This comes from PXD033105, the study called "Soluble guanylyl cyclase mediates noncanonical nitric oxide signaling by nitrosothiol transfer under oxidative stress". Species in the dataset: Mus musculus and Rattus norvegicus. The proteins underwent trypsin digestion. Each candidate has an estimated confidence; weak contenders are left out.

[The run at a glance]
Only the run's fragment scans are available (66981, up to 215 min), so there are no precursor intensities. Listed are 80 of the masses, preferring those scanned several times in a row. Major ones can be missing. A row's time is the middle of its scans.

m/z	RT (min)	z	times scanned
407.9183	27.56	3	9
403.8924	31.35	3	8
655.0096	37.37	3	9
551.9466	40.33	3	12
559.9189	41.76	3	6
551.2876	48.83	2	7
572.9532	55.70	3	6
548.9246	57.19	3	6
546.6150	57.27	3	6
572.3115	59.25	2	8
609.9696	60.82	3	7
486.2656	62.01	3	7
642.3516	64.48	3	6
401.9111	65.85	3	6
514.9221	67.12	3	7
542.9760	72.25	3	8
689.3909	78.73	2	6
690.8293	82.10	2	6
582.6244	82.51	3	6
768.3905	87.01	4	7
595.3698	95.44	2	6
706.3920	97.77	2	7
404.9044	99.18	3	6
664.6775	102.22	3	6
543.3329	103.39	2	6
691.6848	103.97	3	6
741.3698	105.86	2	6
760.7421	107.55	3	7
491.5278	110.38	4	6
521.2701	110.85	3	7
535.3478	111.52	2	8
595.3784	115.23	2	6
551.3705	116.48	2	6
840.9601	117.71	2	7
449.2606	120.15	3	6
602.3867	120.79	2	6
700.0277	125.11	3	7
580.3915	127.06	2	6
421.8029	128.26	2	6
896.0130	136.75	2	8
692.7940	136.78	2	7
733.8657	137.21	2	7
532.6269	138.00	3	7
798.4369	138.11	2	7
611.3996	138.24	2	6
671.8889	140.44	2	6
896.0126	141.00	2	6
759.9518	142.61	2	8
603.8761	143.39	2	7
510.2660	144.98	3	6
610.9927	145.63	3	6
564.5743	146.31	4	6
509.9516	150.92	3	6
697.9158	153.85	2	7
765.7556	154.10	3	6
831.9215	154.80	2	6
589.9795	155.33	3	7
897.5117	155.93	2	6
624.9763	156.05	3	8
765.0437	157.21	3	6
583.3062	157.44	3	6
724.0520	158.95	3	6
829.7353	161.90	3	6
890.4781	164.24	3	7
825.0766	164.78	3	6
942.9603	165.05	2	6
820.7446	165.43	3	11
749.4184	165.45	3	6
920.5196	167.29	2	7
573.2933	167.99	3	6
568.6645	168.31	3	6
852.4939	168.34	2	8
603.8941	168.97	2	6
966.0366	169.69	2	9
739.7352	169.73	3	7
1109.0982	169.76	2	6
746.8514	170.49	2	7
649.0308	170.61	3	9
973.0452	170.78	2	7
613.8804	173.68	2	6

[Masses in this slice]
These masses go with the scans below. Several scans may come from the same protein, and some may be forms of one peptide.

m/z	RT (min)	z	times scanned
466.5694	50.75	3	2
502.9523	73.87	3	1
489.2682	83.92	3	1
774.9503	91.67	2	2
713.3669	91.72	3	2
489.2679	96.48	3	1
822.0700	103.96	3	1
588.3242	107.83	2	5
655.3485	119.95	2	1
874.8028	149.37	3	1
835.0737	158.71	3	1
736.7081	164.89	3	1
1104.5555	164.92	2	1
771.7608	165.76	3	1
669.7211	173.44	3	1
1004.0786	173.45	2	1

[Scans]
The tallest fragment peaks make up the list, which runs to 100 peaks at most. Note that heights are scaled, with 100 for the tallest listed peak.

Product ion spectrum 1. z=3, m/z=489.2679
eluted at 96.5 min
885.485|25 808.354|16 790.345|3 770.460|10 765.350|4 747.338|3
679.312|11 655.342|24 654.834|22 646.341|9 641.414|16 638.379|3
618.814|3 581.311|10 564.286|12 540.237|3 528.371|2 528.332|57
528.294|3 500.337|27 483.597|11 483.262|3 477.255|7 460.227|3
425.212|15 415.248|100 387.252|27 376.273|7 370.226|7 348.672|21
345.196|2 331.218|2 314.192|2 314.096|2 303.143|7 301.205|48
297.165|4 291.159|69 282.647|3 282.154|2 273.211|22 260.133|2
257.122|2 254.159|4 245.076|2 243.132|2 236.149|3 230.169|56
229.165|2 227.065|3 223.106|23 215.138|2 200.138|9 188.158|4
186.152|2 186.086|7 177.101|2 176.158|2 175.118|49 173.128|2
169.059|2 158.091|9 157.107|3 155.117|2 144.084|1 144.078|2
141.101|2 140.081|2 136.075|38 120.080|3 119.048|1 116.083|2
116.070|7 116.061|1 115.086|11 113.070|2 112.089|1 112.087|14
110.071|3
Rank 1: [TMT6plex]-ANILEDSYRR - 99%
From: E3 ubiquitin-protein ligase NEDD4 (Nedd4, Q62940, Rattus norvegicus)
Annotated peaks: 112.087 is R-NH3 immonium, 136.075 is Y immonium, 157.107 is y1-H2O, 158.091 is y1-NH3, 175.118 is y1, 215.138 is internal LE-CO, 227.065 is internal ED-H2O, 230.169 is whole tag, 243.132 is internal LE, 245.076 is internal ED, 273.211 is a1, 282.154 is y4-H2O++, 282.647 is y4-NH3++, 291.159 is y4++, 301.205 is b1, 314.192 is y2-NH3, 331.218 is y2, 348.672 is y5++, 387.252 is a2, 415.248 is b2, 477.255 is y3-NH3, 483.262 is p-H2O+++, 500.337 is a3, 528.332 is b3, 564.286 is y4-NH3, 581.311 is y4, 641.414 is b4, 646.341 is b9++, 679.312 is y5-NH3, 770.460 is b5, 808.354 is y6-NH3, 885.485 is b6

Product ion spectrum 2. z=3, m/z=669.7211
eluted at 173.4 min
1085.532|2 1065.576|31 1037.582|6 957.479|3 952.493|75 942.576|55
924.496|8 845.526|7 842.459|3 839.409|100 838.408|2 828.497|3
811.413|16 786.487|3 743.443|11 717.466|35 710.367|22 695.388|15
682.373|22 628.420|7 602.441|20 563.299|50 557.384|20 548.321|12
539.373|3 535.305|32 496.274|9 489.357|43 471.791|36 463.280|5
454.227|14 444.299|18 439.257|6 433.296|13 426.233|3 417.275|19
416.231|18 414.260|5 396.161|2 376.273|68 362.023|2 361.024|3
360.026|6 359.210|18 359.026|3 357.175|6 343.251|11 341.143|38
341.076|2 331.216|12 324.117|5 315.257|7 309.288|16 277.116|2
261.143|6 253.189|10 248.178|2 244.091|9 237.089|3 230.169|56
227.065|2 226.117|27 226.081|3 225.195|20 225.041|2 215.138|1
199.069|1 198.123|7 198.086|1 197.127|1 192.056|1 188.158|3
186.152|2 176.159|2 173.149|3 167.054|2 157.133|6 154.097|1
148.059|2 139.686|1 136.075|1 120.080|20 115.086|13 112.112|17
Rank 1: [TMT6plex]-EGFFELIPQDLIK[TMT6plex] - 99%
From: E3 ubiquitin-protein ligase NEDD4 (Nedd4, Q62940, Rattus norvegicus)
Annotated peaks: 120.080 is F immonium, 198.123 is internal PQ-CO, 226.117 is internal PQ, 230.169 is whole tag, 244.091 is internal QD, 277.116 is internal FE, 331.216 is a1, 341.143 is internal PQD, 357.175 is internal QDL, 359.210 is b1, 376.273 is y1, 414.260 is y5-H2O++, 416.231 is b2, 454.227 is internal IPQD, 463.280 is y6-NH3++, 471.791 is y6++, 489.357 is y2, 535.305 is a3, 563.299 is b3, 602.441 is y3, 682.373 is a4, 710.367 is b4, 717.466 is y4, 811.413 is a5, 828.497 is y5-NH3, 839.409 is b5, 845.526 is y5, 924.496 is a6, 942.576 is y6, 952.493 is b6, 1037.582 is a7, 1065.576 is b7

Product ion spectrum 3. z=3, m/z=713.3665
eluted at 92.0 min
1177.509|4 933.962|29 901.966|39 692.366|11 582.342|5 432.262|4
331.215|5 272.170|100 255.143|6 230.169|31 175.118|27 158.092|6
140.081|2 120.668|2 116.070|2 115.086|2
Rank 1: [TMT6plex]-TTTWSK[TMT6plex]PTM[Oxidation]QDDPR - 90%
From: E3 ubiquitin-protein ligase NEDD4 (Nedd4, Q62940, Rattus norvegicus)
Annotated peaks: 158.092 is y1-NH3, 175.118 is y1, 230.169 is whole tag, 255.143 is y2-NH3, 272.170 is y2, 331.215 is b1, 432.262 is b2, 582.342 is b6++, 933.962 is b12++

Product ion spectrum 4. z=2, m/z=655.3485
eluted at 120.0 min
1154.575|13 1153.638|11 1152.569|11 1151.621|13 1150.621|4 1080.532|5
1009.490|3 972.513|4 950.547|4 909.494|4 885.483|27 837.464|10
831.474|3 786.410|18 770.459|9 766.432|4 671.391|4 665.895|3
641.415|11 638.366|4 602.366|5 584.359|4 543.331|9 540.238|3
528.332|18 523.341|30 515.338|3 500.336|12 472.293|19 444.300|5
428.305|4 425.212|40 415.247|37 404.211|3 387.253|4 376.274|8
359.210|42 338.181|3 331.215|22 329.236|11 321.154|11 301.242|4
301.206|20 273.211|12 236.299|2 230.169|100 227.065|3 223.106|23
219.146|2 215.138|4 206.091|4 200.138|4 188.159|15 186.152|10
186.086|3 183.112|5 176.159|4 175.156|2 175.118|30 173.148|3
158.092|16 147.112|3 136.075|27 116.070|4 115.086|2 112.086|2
Compared with scan 1, this peptide measures about 156.10 Da lighter. Recurring here: scan 1's b1, b2, b3, b4, b5, b6 and y1. Moved by the same mass: that scan's y4 to 425.212 (y3 here).
Rank 1: [TMT6plex]-ANILEDSYR - 99%
From: E3 ubiquitin-protein ligase NEDD4 (Nedd4, Q62940, Rattus norvegicus)
Annotated peaks: 112.086 is R-NH3 immonium, 136.075 is Y immonium, 158.092 is y1-NH3, 175.118 is y1, 230.169 is whole tag, 273.211 is a1, 301.206 is b1, 321.154 is y2-NH3, 338.181 is y2, 387.253 is a2, 415.247 is b2, 425.212 is y3, 500.336 is a3, 528.332 is b3, 540.238 is y4, 641.415 is b4, 770.459 is b5, 885.483 is b6, 972.513 is b7, 1009.490 is y8

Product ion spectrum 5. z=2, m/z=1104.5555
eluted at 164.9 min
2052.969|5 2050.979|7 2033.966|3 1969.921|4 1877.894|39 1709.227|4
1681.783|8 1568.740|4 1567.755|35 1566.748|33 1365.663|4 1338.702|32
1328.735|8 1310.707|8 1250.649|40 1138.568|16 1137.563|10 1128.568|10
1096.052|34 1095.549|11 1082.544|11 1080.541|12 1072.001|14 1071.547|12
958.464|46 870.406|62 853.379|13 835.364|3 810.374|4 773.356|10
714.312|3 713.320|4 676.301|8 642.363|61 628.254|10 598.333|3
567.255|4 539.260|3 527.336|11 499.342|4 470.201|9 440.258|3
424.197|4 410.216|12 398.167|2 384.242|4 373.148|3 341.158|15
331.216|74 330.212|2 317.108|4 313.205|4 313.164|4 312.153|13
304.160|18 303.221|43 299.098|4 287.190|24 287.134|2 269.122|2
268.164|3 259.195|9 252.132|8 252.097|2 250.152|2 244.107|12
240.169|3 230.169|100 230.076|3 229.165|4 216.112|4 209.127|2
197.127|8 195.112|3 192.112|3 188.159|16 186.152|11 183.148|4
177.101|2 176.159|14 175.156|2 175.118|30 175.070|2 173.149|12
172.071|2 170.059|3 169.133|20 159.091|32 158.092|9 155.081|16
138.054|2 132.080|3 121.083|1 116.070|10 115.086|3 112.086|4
Rank 1: [TMT6plex]-TPVDSNDLGPLPPGWEER - 99%
From: E3 ubiquitin-protein ligase NEDD4 (Nedd4, Q62940, Rattus norvegicus)
Annotated peaks: 112.086 is R-NH3 immonium, 155.081 is internal GP, 158.092 is y1-NH3, 159.091 is W immonium, 169.133 is internal PV-CO, 175.118 is y1, 195.112 is internal PP, 197.127 is internal PV, 216.112 is internal GW-CO, 230.076 is internal ND, 230.169 is whole tag, 244.107 is internal GW, 252.132 is internal PPG, 268.164 is internal LGP, 287.134 is y2-NH3, 299.098 is internal DSN-H2O, 303.221 is a1, 304.160 is y2, 312.153 is internal PVD, 317.108 is internal DSN, 331.216 is b1, 341.158 is internal PGW, 373.148 is internal GWE, 470.201 is internal PGWE, 499.342 is a3, 527.336 is b3, 567.255 is internal PPGWE, 628.254 is internal PVDSND, 642.363 is b4, 676.301 is y5, 773.356 is y6, 853.379 is y7-NH3, 870.406 is y7, 958.464 is b7, 1071.547 is b8, 1080.541 is y9, 1095.549 is p-H2O++, 1128.568 is b9, 1137.563 is y10, 1250.649 is y11, 1310.707 is a11, 1338.702 is b11, 1365.663 is y12, 1566.748 is y14, 1567.755 is y14 iso1, 1681.783 is y15, 1877.894 is y17

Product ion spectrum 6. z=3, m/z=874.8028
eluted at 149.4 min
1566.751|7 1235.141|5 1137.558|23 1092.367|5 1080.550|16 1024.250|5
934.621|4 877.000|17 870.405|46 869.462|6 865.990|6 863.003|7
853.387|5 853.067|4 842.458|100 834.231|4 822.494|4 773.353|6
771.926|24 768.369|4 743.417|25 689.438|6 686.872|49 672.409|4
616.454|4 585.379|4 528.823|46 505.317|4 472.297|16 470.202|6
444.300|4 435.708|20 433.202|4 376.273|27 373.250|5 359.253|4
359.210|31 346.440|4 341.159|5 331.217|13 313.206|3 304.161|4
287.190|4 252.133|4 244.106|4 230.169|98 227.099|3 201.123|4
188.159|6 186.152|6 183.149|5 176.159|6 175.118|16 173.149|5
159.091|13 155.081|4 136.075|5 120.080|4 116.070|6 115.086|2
Relative to scan 5, the neutral mass is about 414.29 Da heavier. Shared peaks include scan 5's y1, y2, y6, y7, y9, y10 and y14.
Rank 1: [TMT6plex]-GK[TMT6plex]TPVDSNDLGPLPPGWEER - 99%
From: E3 ubiquitin-protein ligase NEDD4 (Nedd4, Q62940, Rattus norvegicus)
Annotated peaks: 155.081 is internal GP, 159.091 is W immonium, 175.118 is y1, 230.169 is whole tag, 244.106 is internal GW, 252.133 is internal PPG, 287.190 is b1, 304.161 is y2, 341.159 is internal PGW, 373.250 is b3++, 433.202 is y3, 435.708 is y7++, 470.202 is internal PGWE, 528.823 is b6++, 616.454 is a2, 686.872 is b9++, 743.417 is b10++, 771.926 is b11++, 773.353 is y6, 853.387 is y7-NH3, 870.405 is y7, 877.000 is b13++, 1080.550 is y9, 1137.558 is y10, 1566.751 is y14

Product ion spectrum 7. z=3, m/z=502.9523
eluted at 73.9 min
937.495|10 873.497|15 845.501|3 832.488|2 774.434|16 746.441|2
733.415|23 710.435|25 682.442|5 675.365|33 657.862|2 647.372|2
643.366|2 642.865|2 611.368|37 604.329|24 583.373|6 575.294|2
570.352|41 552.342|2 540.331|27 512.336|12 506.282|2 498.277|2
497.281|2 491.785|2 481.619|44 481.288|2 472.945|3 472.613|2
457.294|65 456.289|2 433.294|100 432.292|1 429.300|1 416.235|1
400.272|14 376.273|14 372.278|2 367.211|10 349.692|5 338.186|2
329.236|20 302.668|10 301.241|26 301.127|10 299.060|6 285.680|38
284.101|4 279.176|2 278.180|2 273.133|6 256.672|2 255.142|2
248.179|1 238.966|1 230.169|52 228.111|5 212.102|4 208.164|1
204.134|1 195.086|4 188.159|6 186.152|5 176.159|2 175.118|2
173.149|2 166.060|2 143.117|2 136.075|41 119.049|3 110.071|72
Rank 1: [TMT6plex]-VAGM[Oxidation]AVYHGK[TMT6plex] - 99%
From: E3 ubiquitin-protein ligase NEDD4 (Nedd4, Q62940, Rattus norvegicus)
Annotated peaks: 110.071 is H immonium, 136.075 is Y immonium, 195.086 is internal HG, 230.169 is whole tag, 273.133 is internal YH-CO, 285.680 is y3++, 301.127 is internal YH, 301.241 is a1, 329.236 is b1, 367.211 is y4++, 372.278 is a2, 376.273 is y1, 400.272 is b2, 429.300 is a3, 433.294 is y2, 457.294 is b3, 481.619 is p-CH4SO+++, 497.281 is p-NH3+++, 540.331 is b4-CH4SO, 552.342 is y3-H2O, 570.352 is y3, 604.329 is b4, 611.368 is b5-CH4SO, 647.372 is a5, 675.365 is b5, 710.435 is b6-CH4SO, 733.415 is y4, 746.441 is a6, 774.434 is b6, 832.488 is y5, 873.497 is b7-CH4SO, 937.495 is b7

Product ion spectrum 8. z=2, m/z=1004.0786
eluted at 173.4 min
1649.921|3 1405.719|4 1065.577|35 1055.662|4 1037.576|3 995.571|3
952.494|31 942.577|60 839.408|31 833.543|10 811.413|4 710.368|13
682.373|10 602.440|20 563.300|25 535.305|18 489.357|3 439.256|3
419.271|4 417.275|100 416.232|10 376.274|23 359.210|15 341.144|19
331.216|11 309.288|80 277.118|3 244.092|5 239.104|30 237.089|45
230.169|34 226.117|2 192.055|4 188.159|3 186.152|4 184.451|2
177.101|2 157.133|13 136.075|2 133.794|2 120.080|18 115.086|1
Same neutral mass as scan 2, in a different charge state and at about the same time. The peaks in common include that scan's b4, b5, b6, b7, y1, y2, y3 and y6.
Rank 1: [TMT6plex]-EGFFELIPQDLIK[TMT6plex] - 99%
From: E3 ubiquitin-protein ligase NEDD4 (Nedd4, Q62940, Rattus norvegicus)
Annotated peaks: 120.080 is F immonium, 226.117 is internal PQ, 230.169 is whole tag, 244.092 is internal QD, 277.118 is internal FE, 331.216 is a1, 341.144 is internal PQD, 359.210 is b1, 376.274 is y1, 416.232 is b2, 489.357 is y2, 535.305 is a3, 563.300 is b3, 602.440 is y3, 682.373 is a4, 710.368 is b4, 811.413 is a5, 839.408 is b5, 942.577 is y6, 952.494 is b6, 995.571 is p-NH3++, 1037.576 is a7, 1055.662 is y7, 1065.577 is b7, 1405.719 is b10

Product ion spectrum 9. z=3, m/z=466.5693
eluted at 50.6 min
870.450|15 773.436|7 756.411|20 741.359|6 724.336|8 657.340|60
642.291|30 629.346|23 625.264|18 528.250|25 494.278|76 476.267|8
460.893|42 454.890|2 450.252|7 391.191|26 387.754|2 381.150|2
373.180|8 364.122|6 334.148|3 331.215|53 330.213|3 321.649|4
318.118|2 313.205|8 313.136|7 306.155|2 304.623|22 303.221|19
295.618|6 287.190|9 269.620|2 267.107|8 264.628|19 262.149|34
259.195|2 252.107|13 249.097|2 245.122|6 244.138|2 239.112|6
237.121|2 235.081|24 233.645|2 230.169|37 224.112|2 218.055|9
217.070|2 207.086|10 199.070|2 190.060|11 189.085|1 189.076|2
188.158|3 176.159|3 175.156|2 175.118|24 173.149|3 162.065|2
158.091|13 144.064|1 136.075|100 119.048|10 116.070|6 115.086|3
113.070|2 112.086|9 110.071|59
Rank 1: [TMT6plex]-TYYVNHESR - 99%
From: E3 ubiquitin-protein ligase NEDD4 (Nedd4, Q62940, Rattus norvegicus)
Annotated peaks: 110.071 is H immonium, 112.086 is R-NH3 immonium, 136.075 is Y immonium, 158.091 is y1-NH3, 175.118 is y1, 224.112 is internal NH-CO, 230.169 is whole tag, 239.112 is internal HE-CO, 244.138 is y2-H2O, 245.122 is y2-NH3, 249.097 is internal HE-H2O, 252.107 is internal NH, 262.149 is y2, 264.628 is y4++, 267.107 is internal HE, 303.221 is a1, 313.136 is y5-NH3++, 321.649 is y5++, 331.215 is b1, 373.180 is y3-H2O, 381.150 is internal NHE, 391.191 is y3, 460.893 is p-NH3+++, 476.267 is b2-H2O, 494.278 is b2, 528.250 is y4, 625.264 is y5-NH3, 629.346 is a3, 642.291 is y5, 657.340 is b3, 724.336 is y6-NH3, 741.359 is y6, 756.411 is b4, 870.450 is b5

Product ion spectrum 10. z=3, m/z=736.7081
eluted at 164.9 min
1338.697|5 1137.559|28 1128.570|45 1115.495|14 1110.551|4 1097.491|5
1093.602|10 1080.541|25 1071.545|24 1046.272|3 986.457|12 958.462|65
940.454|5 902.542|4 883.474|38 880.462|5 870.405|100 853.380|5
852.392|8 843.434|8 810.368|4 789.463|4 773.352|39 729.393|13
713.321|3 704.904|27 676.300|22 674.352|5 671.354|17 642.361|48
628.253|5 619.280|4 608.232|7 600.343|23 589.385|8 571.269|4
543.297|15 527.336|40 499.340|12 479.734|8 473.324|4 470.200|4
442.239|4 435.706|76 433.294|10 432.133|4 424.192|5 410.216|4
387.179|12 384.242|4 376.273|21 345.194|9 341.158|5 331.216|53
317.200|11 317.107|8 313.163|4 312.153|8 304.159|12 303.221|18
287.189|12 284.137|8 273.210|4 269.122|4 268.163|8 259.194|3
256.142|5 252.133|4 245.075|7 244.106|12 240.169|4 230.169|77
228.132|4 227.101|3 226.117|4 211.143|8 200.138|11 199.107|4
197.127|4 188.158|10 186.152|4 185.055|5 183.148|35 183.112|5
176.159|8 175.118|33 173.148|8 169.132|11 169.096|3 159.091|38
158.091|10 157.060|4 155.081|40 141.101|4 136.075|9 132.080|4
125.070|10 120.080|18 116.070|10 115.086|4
Same neutral mass as scan 5, in a different charge state and at about the same time. Recurring here: scan 5's b11, y1, y2, y5, y6, y7, y9 and y10.
Rank 1: [TMT6plex]-TPVDSNDLGPLPPGWEER - 99%
From: E3 ubiquitin-protein ligase NEDD4 (Nedd4, Q62940, Rattus norvegicus)
Annotated peaks: 155.081 is internal GP, 158.091 is y1-NH3, 159.091 is W immonium, 169.132 is internal PV-CO, 175.118 is y1, 183.148 is internal PL-CO, 197.127 is internal PV, 211.143 is internal PL, 230.169 is whole tag, 244.106 is internal GW, 252.133 is internal PPG, 268.163 is internal LGP, 303.221 is a1, 304.159 is y2, 312.153 is internal PVD, 317.107 is internal DSN, 331.216 is b1, 341.158 is internal PGW, 387.179 is y6++, 432.133 is internal DSND, 435.706 is y7++, 470.200 is internal PGWE, 499.340 is a3, 527.336 is b3, 619.280 is y4, 628.253 is internal PVDSND, 642.361 is b4, 676.300 is y5, 729.393 is b5, 773.352 is y6, 843.434 is b6, 852.392 is y7-H2O, 853.380 is y7-NH3, 870.405 is y7, 940.454 is b7-H2O, 958.462 is b7, 1071.545 is b8, 1080.541 is y9, 1110.551 is b9-H2O, 1128.570 is b9, 1137.559 is y10, 1338.697 is b11

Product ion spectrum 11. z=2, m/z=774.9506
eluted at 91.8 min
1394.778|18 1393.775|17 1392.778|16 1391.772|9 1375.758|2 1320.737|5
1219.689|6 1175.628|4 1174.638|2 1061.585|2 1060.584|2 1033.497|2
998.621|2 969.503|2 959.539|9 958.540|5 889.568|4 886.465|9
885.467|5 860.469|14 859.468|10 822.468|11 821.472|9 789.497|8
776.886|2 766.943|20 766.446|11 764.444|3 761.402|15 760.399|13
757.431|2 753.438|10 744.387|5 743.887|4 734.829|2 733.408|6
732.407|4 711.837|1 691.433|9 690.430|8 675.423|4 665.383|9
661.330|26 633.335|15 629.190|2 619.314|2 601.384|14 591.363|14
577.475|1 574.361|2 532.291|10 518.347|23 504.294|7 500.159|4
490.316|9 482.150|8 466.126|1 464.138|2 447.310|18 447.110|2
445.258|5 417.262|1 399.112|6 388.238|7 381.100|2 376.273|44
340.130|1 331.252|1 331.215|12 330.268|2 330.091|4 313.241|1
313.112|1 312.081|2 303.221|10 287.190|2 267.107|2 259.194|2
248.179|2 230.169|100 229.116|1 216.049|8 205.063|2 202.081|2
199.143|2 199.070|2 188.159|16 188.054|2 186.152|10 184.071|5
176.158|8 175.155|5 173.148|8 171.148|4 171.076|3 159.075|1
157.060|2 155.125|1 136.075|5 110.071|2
Rank 1: [TMT6plex]-TGGSEVVVTNK[TMT6plex] - 99%
From: E3 ubiquitin-protein ligase NEDD4 (Nedd4, Q62940, Rattus norvegicus)
Annotated peaks: 184.071 is internal GGS-H2O, 202.081 is internal GGS, 230.169 is whole tag, 303.221 is a1, 331.215 is b1, 376.273 is y1, 388.238 is b2, 417.262 is a3, 445.258 is b3, 490.316 is y2, 504.294 is a4, 532.291 is b4, 591.363 is y3, 633.335 is a5, 661.330 is b5, 690.430 is y4, 732.407 is a6, 760.399 is b6, 789.497 is y5, 859.468 is b7, 958.540 is b8

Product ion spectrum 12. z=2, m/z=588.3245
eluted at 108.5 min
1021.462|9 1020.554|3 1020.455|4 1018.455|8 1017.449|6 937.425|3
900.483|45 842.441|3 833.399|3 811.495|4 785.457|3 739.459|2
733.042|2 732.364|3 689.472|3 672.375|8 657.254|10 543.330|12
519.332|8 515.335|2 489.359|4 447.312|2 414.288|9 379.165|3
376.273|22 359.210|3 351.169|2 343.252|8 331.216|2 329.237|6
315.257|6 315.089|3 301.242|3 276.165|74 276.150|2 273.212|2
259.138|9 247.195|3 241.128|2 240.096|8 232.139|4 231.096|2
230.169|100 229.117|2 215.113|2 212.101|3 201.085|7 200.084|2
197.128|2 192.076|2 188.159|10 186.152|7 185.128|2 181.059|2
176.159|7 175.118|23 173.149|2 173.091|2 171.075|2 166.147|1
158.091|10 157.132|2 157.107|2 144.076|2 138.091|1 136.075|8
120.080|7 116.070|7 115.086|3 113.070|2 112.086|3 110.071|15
Rank 1: [TMT6plex]-LAEELDTR - 99%
From: E3 ubiquitin-protein ligase NEDD4 (Nedd4, Q62940, Rattus norvegicus)
Annotated peaks: 112.086 is R-NH3 immonium, 157.107 is y1-H2O, 158.091 is y1-NH3, 175.118 is y1, 230.169 is whole tag, 259.138 is y2-NH3, 276.165 is y2, 315.257 is a1, 343.252 is b1, 414.288 is b2, 515.335 is a3, 543.330 is b3, 672.375 is b4, 785.457 is b5, 833.399 is y7, 900.483 is b6

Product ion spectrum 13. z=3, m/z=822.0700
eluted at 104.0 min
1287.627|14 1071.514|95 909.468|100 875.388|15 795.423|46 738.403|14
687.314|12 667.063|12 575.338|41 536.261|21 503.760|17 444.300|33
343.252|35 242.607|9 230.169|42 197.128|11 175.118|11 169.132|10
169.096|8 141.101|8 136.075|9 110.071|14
Rank 1: [TMT6plex]-LTMYGNPATSQPVTSSNHSSR - 99%
From: E3 ubiquitin-protein ligase NEDD4 (Nedd4, Q62940, Rattus norvegicus)
Annotated peaks: 110.071 is H immonium, 136.075 is Y immonium, 141.101 is internal PA-CO, 169.096 is internal PA, 169.132 is internal PV-CO, 175.118 is y1, 197.128 is internal PV, 230.169 is whole tag, 343.252 is b1, 444.300 is b2, 536.261 is y10++, 575.338 is b3, 687.314 is y6, 738.403 is b4, 795.423 is b5, 875.388 is y8, 909.468 is b6, 1071.514 is y10

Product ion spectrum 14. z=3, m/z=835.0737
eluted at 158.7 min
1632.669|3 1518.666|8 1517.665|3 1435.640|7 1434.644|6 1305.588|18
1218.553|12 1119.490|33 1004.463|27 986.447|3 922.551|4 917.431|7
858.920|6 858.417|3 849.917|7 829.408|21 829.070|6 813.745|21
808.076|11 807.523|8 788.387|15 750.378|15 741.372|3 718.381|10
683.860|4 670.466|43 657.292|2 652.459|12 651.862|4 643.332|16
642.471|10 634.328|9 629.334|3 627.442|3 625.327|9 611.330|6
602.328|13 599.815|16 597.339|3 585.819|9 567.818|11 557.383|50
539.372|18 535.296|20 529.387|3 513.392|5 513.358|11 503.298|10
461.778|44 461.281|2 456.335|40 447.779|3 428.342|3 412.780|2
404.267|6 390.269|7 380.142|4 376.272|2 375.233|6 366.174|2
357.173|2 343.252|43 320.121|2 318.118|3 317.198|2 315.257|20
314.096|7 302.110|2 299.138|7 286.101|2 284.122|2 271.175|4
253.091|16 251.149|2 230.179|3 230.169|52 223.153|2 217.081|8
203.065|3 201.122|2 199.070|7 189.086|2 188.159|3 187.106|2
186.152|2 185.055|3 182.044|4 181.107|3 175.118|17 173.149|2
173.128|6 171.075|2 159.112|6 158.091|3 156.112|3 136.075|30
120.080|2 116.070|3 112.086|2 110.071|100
Rank 1: [TMT6plex]-LITLHDM[Oxidation]ESVDSEYYSSLR - 99%
From: E3 ubiquitin-protein ligase NEDD4 (Nedd4, Q62940, Rattus norvegicus)
Annotated peaks: 110.071 is H immonium, 112.086 is R-NH3 immonium, 136.075 is Y immonium, 158.091 is y1-NH3, 159.112 is internal SV-CO, 173.128 is internal SL-CO, 175.118 is y1, 185.055 is internal DS-H2O, 187.106 is internal SV, 189.086 is internal ES-CO, 199.070 is internal ES-H2O, 201.122 is internal SL, 203.065 is internal DS, 217.081 is internal ES, 223.153 is internal LH-CO, 230.169 is whole tag, 251.149 is internal LH, 253.091 is internal HD, 271.175 is y2-NH3, 315.257 is a1, 343.252 is b1, 366.174 is internal LHD, 375.233 is y3, 380.142 is internal SEY, 404.267 is b5++, 428.342 is a2, 456.335 is b2, 461.778 is b6++, 529.387 is a3, 535.296 is b7++, 539.372 is b3-H2O, 557.383 is b3, 599.815 is b8++, 625.327 is y5, 634.328 is b9-H2O++, 642.471 is a4, 643.332 is b9++, 652.459 is b4-H2O, 670.466 is b4, 683.860 is b10-H2O++, 741.372 is b11-H2O++, 750.378 is b11++, 788.387 is y6, 807.523 is b5, 813.745 is p-CH4SO+++, 829.070 is p-H2O+++, 858.417 is b13++, 858.920 is b13++ iso1, 917.431 is y7, 922.551 is b6, 986.447 is y8-H2O, 1004.463 is y8, 1119.490 is y9, 1218.553 is y10, 1305.588 is y11, 1517.665 is y13-CH4SO

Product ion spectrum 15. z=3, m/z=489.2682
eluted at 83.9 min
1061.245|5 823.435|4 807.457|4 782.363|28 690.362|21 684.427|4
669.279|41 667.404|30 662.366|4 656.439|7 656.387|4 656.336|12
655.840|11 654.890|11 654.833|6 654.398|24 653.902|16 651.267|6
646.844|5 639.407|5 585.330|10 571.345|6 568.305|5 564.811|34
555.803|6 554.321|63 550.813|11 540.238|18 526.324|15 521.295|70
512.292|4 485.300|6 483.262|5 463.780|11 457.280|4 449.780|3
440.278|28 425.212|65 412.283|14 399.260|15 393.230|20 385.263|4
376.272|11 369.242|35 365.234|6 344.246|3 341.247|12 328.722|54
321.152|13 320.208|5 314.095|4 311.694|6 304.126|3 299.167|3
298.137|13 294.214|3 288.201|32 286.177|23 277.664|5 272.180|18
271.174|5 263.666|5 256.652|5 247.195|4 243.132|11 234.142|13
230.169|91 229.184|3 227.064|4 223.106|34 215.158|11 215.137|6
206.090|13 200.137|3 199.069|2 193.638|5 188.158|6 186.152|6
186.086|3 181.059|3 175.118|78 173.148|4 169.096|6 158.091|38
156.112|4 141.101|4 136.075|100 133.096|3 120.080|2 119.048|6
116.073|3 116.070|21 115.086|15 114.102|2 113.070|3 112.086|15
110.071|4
Compared with scan 4, the neutral mass is about 156.10 Da heavier. Shared peaks include scan 4's y1, y3 and y4. Moved by the same mass: that scan's b2 to 571.345 (b3 here), b3 to 684.427 (b4 here).
Rank 1: [TMT6plex]-RANILEDSYR - 99%
From: E3 ubiquitin-protein ligase NEDD4 (Nedd4, Q62940, Rattus norvegicus)
Annotated peaks: 112.086 is R-NH3 immonium, 136.075 is Y immonium, 158.091 is y1-NH3, 175.118 is y1, 186.086 is internal AN, 193.638 is b1++, 215.137 is internal LE-CO, 230.169 is whole tag, 243.132 is internal LE, 277.664 is b3-NH3++, 286.177 is b3++, 299.167 is internal ANI, 321.152 is y2-NH3, 399.260 is b5++, 425.212 is y3, 440.278 is b2-NH3, 463.780 is b6++, 483.262 is p-H2O+++, 512.292 is b7-H2O++, 521.295 is b7++, 540.238 is y4, 554.321 is b3-NH3, 555.803 is b8-H2O++, 564.811 is b8++, 571.345 is b3, 651.267 is y5-H2O, 656.439 is a4, 667.404 is b4-NH3, 669.279 is y5, 684.427 is b4, 782.363 is y6

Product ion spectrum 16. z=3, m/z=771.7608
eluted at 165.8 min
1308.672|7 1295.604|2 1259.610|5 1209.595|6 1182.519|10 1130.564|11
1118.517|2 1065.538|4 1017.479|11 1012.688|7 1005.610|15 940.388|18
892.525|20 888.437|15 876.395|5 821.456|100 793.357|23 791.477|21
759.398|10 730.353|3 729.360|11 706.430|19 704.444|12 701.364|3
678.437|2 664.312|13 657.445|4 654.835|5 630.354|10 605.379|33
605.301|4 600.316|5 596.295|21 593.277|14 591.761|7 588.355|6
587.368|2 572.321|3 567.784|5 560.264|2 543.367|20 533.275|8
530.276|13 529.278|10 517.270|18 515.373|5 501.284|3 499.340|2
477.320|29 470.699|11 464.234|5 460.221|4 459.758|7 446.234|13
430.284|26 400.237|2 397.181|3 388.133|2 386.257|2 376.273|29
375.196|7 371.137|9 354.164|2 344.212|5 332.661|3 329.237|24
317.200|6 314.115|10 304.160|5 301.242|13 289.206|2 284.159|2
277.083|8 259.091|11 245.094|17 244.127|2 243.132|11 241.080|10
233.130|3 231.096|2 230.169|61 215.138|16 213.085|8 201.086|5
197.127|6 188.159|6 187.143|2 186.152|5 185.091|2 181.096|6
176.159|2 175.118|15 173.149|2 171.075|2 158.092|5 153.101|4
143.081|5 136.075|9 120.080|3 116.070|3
Rank 1: [TMT6plex]-VTLYDPM[Oxidation]SGVLTSVQTK[TMT6plex] - 99%
From: E3 ubiquitin-protein ligase NEDD4 (Nedd4, Q62940, Rattus norvegicus)
Annotated peaks: 136.075 is Y immonium, 185.091 is internal DP-CO, 187.143 is internal TL-CO, 197.127 is internal TL-H2O, 213.085 is internal DP, 215.138 is internal TL, 230.169 is whole tag, 244.127 is internal SGV, 245.094 is internal PM[Oxidation], 301.242 is a1, 329.237 is b1, 344.212 is y4-NH3++, 376.273 is y1, 430.284 is b2, 477.320 is y2, 515.373 is a3, 543.367 is b3, 587.368 is y3-H2O, 588.355 is y3-NH3, 605.379 is y3, 678.437 is a4, 704.444 is y4, 706.430 is b4, 791.477 is y5, 821.456 is b5, 892.525 is y6, 1005.610 is y7, 1065.538 is b7, 1209.595 is b9, 1308.672 is b10

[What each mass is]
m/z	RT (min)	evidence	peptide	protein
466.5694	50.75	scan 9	[TMT6plex]-TYYVNHESR	Nedd4
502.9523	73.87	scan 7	[TMT6plex]-VAGM[Oxidation]AVYHGK[TMT6plex]	Nedd4
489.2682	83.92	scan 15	[TMT6plex]-RANILEDSYR	Nedd4
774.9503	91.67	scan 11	[TMT6plex]-TGGSEVVVTNK[TMT6plex]	Nedd4
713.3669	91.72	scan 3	[TMT6plex]-TTTWSK[TMT6plex]PTM[Oxidation]QDDPR	Nedd4
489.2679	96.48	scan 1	[TMT6plex]-ANILEDSYRR	Nedd4
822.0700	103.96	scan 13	[TMT6plex]-LTMYGNPATSQPVTSSNHSSR	Nedd4
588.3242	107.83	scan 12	[TMT6plex]-LAEELDTR	Nedd4
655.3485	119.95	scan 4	[TMT6plex]-ANILEDSYR	Nedd4
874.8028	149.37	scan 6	[TMT6plex]-GK[TMT6plex]TPVDSNDLGPLPPGWEER	Nedd4
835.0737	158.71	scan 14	[TMT6plex]-LITLHDM[Oxidation]ESVDSEYYSSLR	Nedd4
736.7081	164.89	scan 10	[TMT6plex]-TPVDSNDLGPLPPGWEER	Nedd4
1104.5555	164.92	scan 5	[TMT6plex]-TPVDSNDLGPLPPGWEER	Nedd4
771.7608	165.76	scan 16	[TMT6plex]-VTLYDPM[Oxidation]SGVLTSVQTK[TMT6plex]	Nedd4
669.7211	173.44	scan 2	[TMT6plex]-EGFFELIPQDLIK[TMT6plex]	Nedd4
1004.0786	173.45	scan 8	[TMT6plex]-EGFFELIPQDLIK[TMT6plex]	Nedd4

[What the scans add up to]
- Scans 1, 2, 3, 4, 5, 6, 7, 8, 9, 10, 11, 12, 13, 14, 15 and 16: 14 peptides of E3 ubiquitin-protein ligase NEDD4 (Nedd4, Q62940, Rattus norvegicus). These scans cover residues 102-118, 262-270, 351-379, 427-440, 449-468, 535-545, 628-637, 655-673, 704-714 and 741-753 of its 887 residues.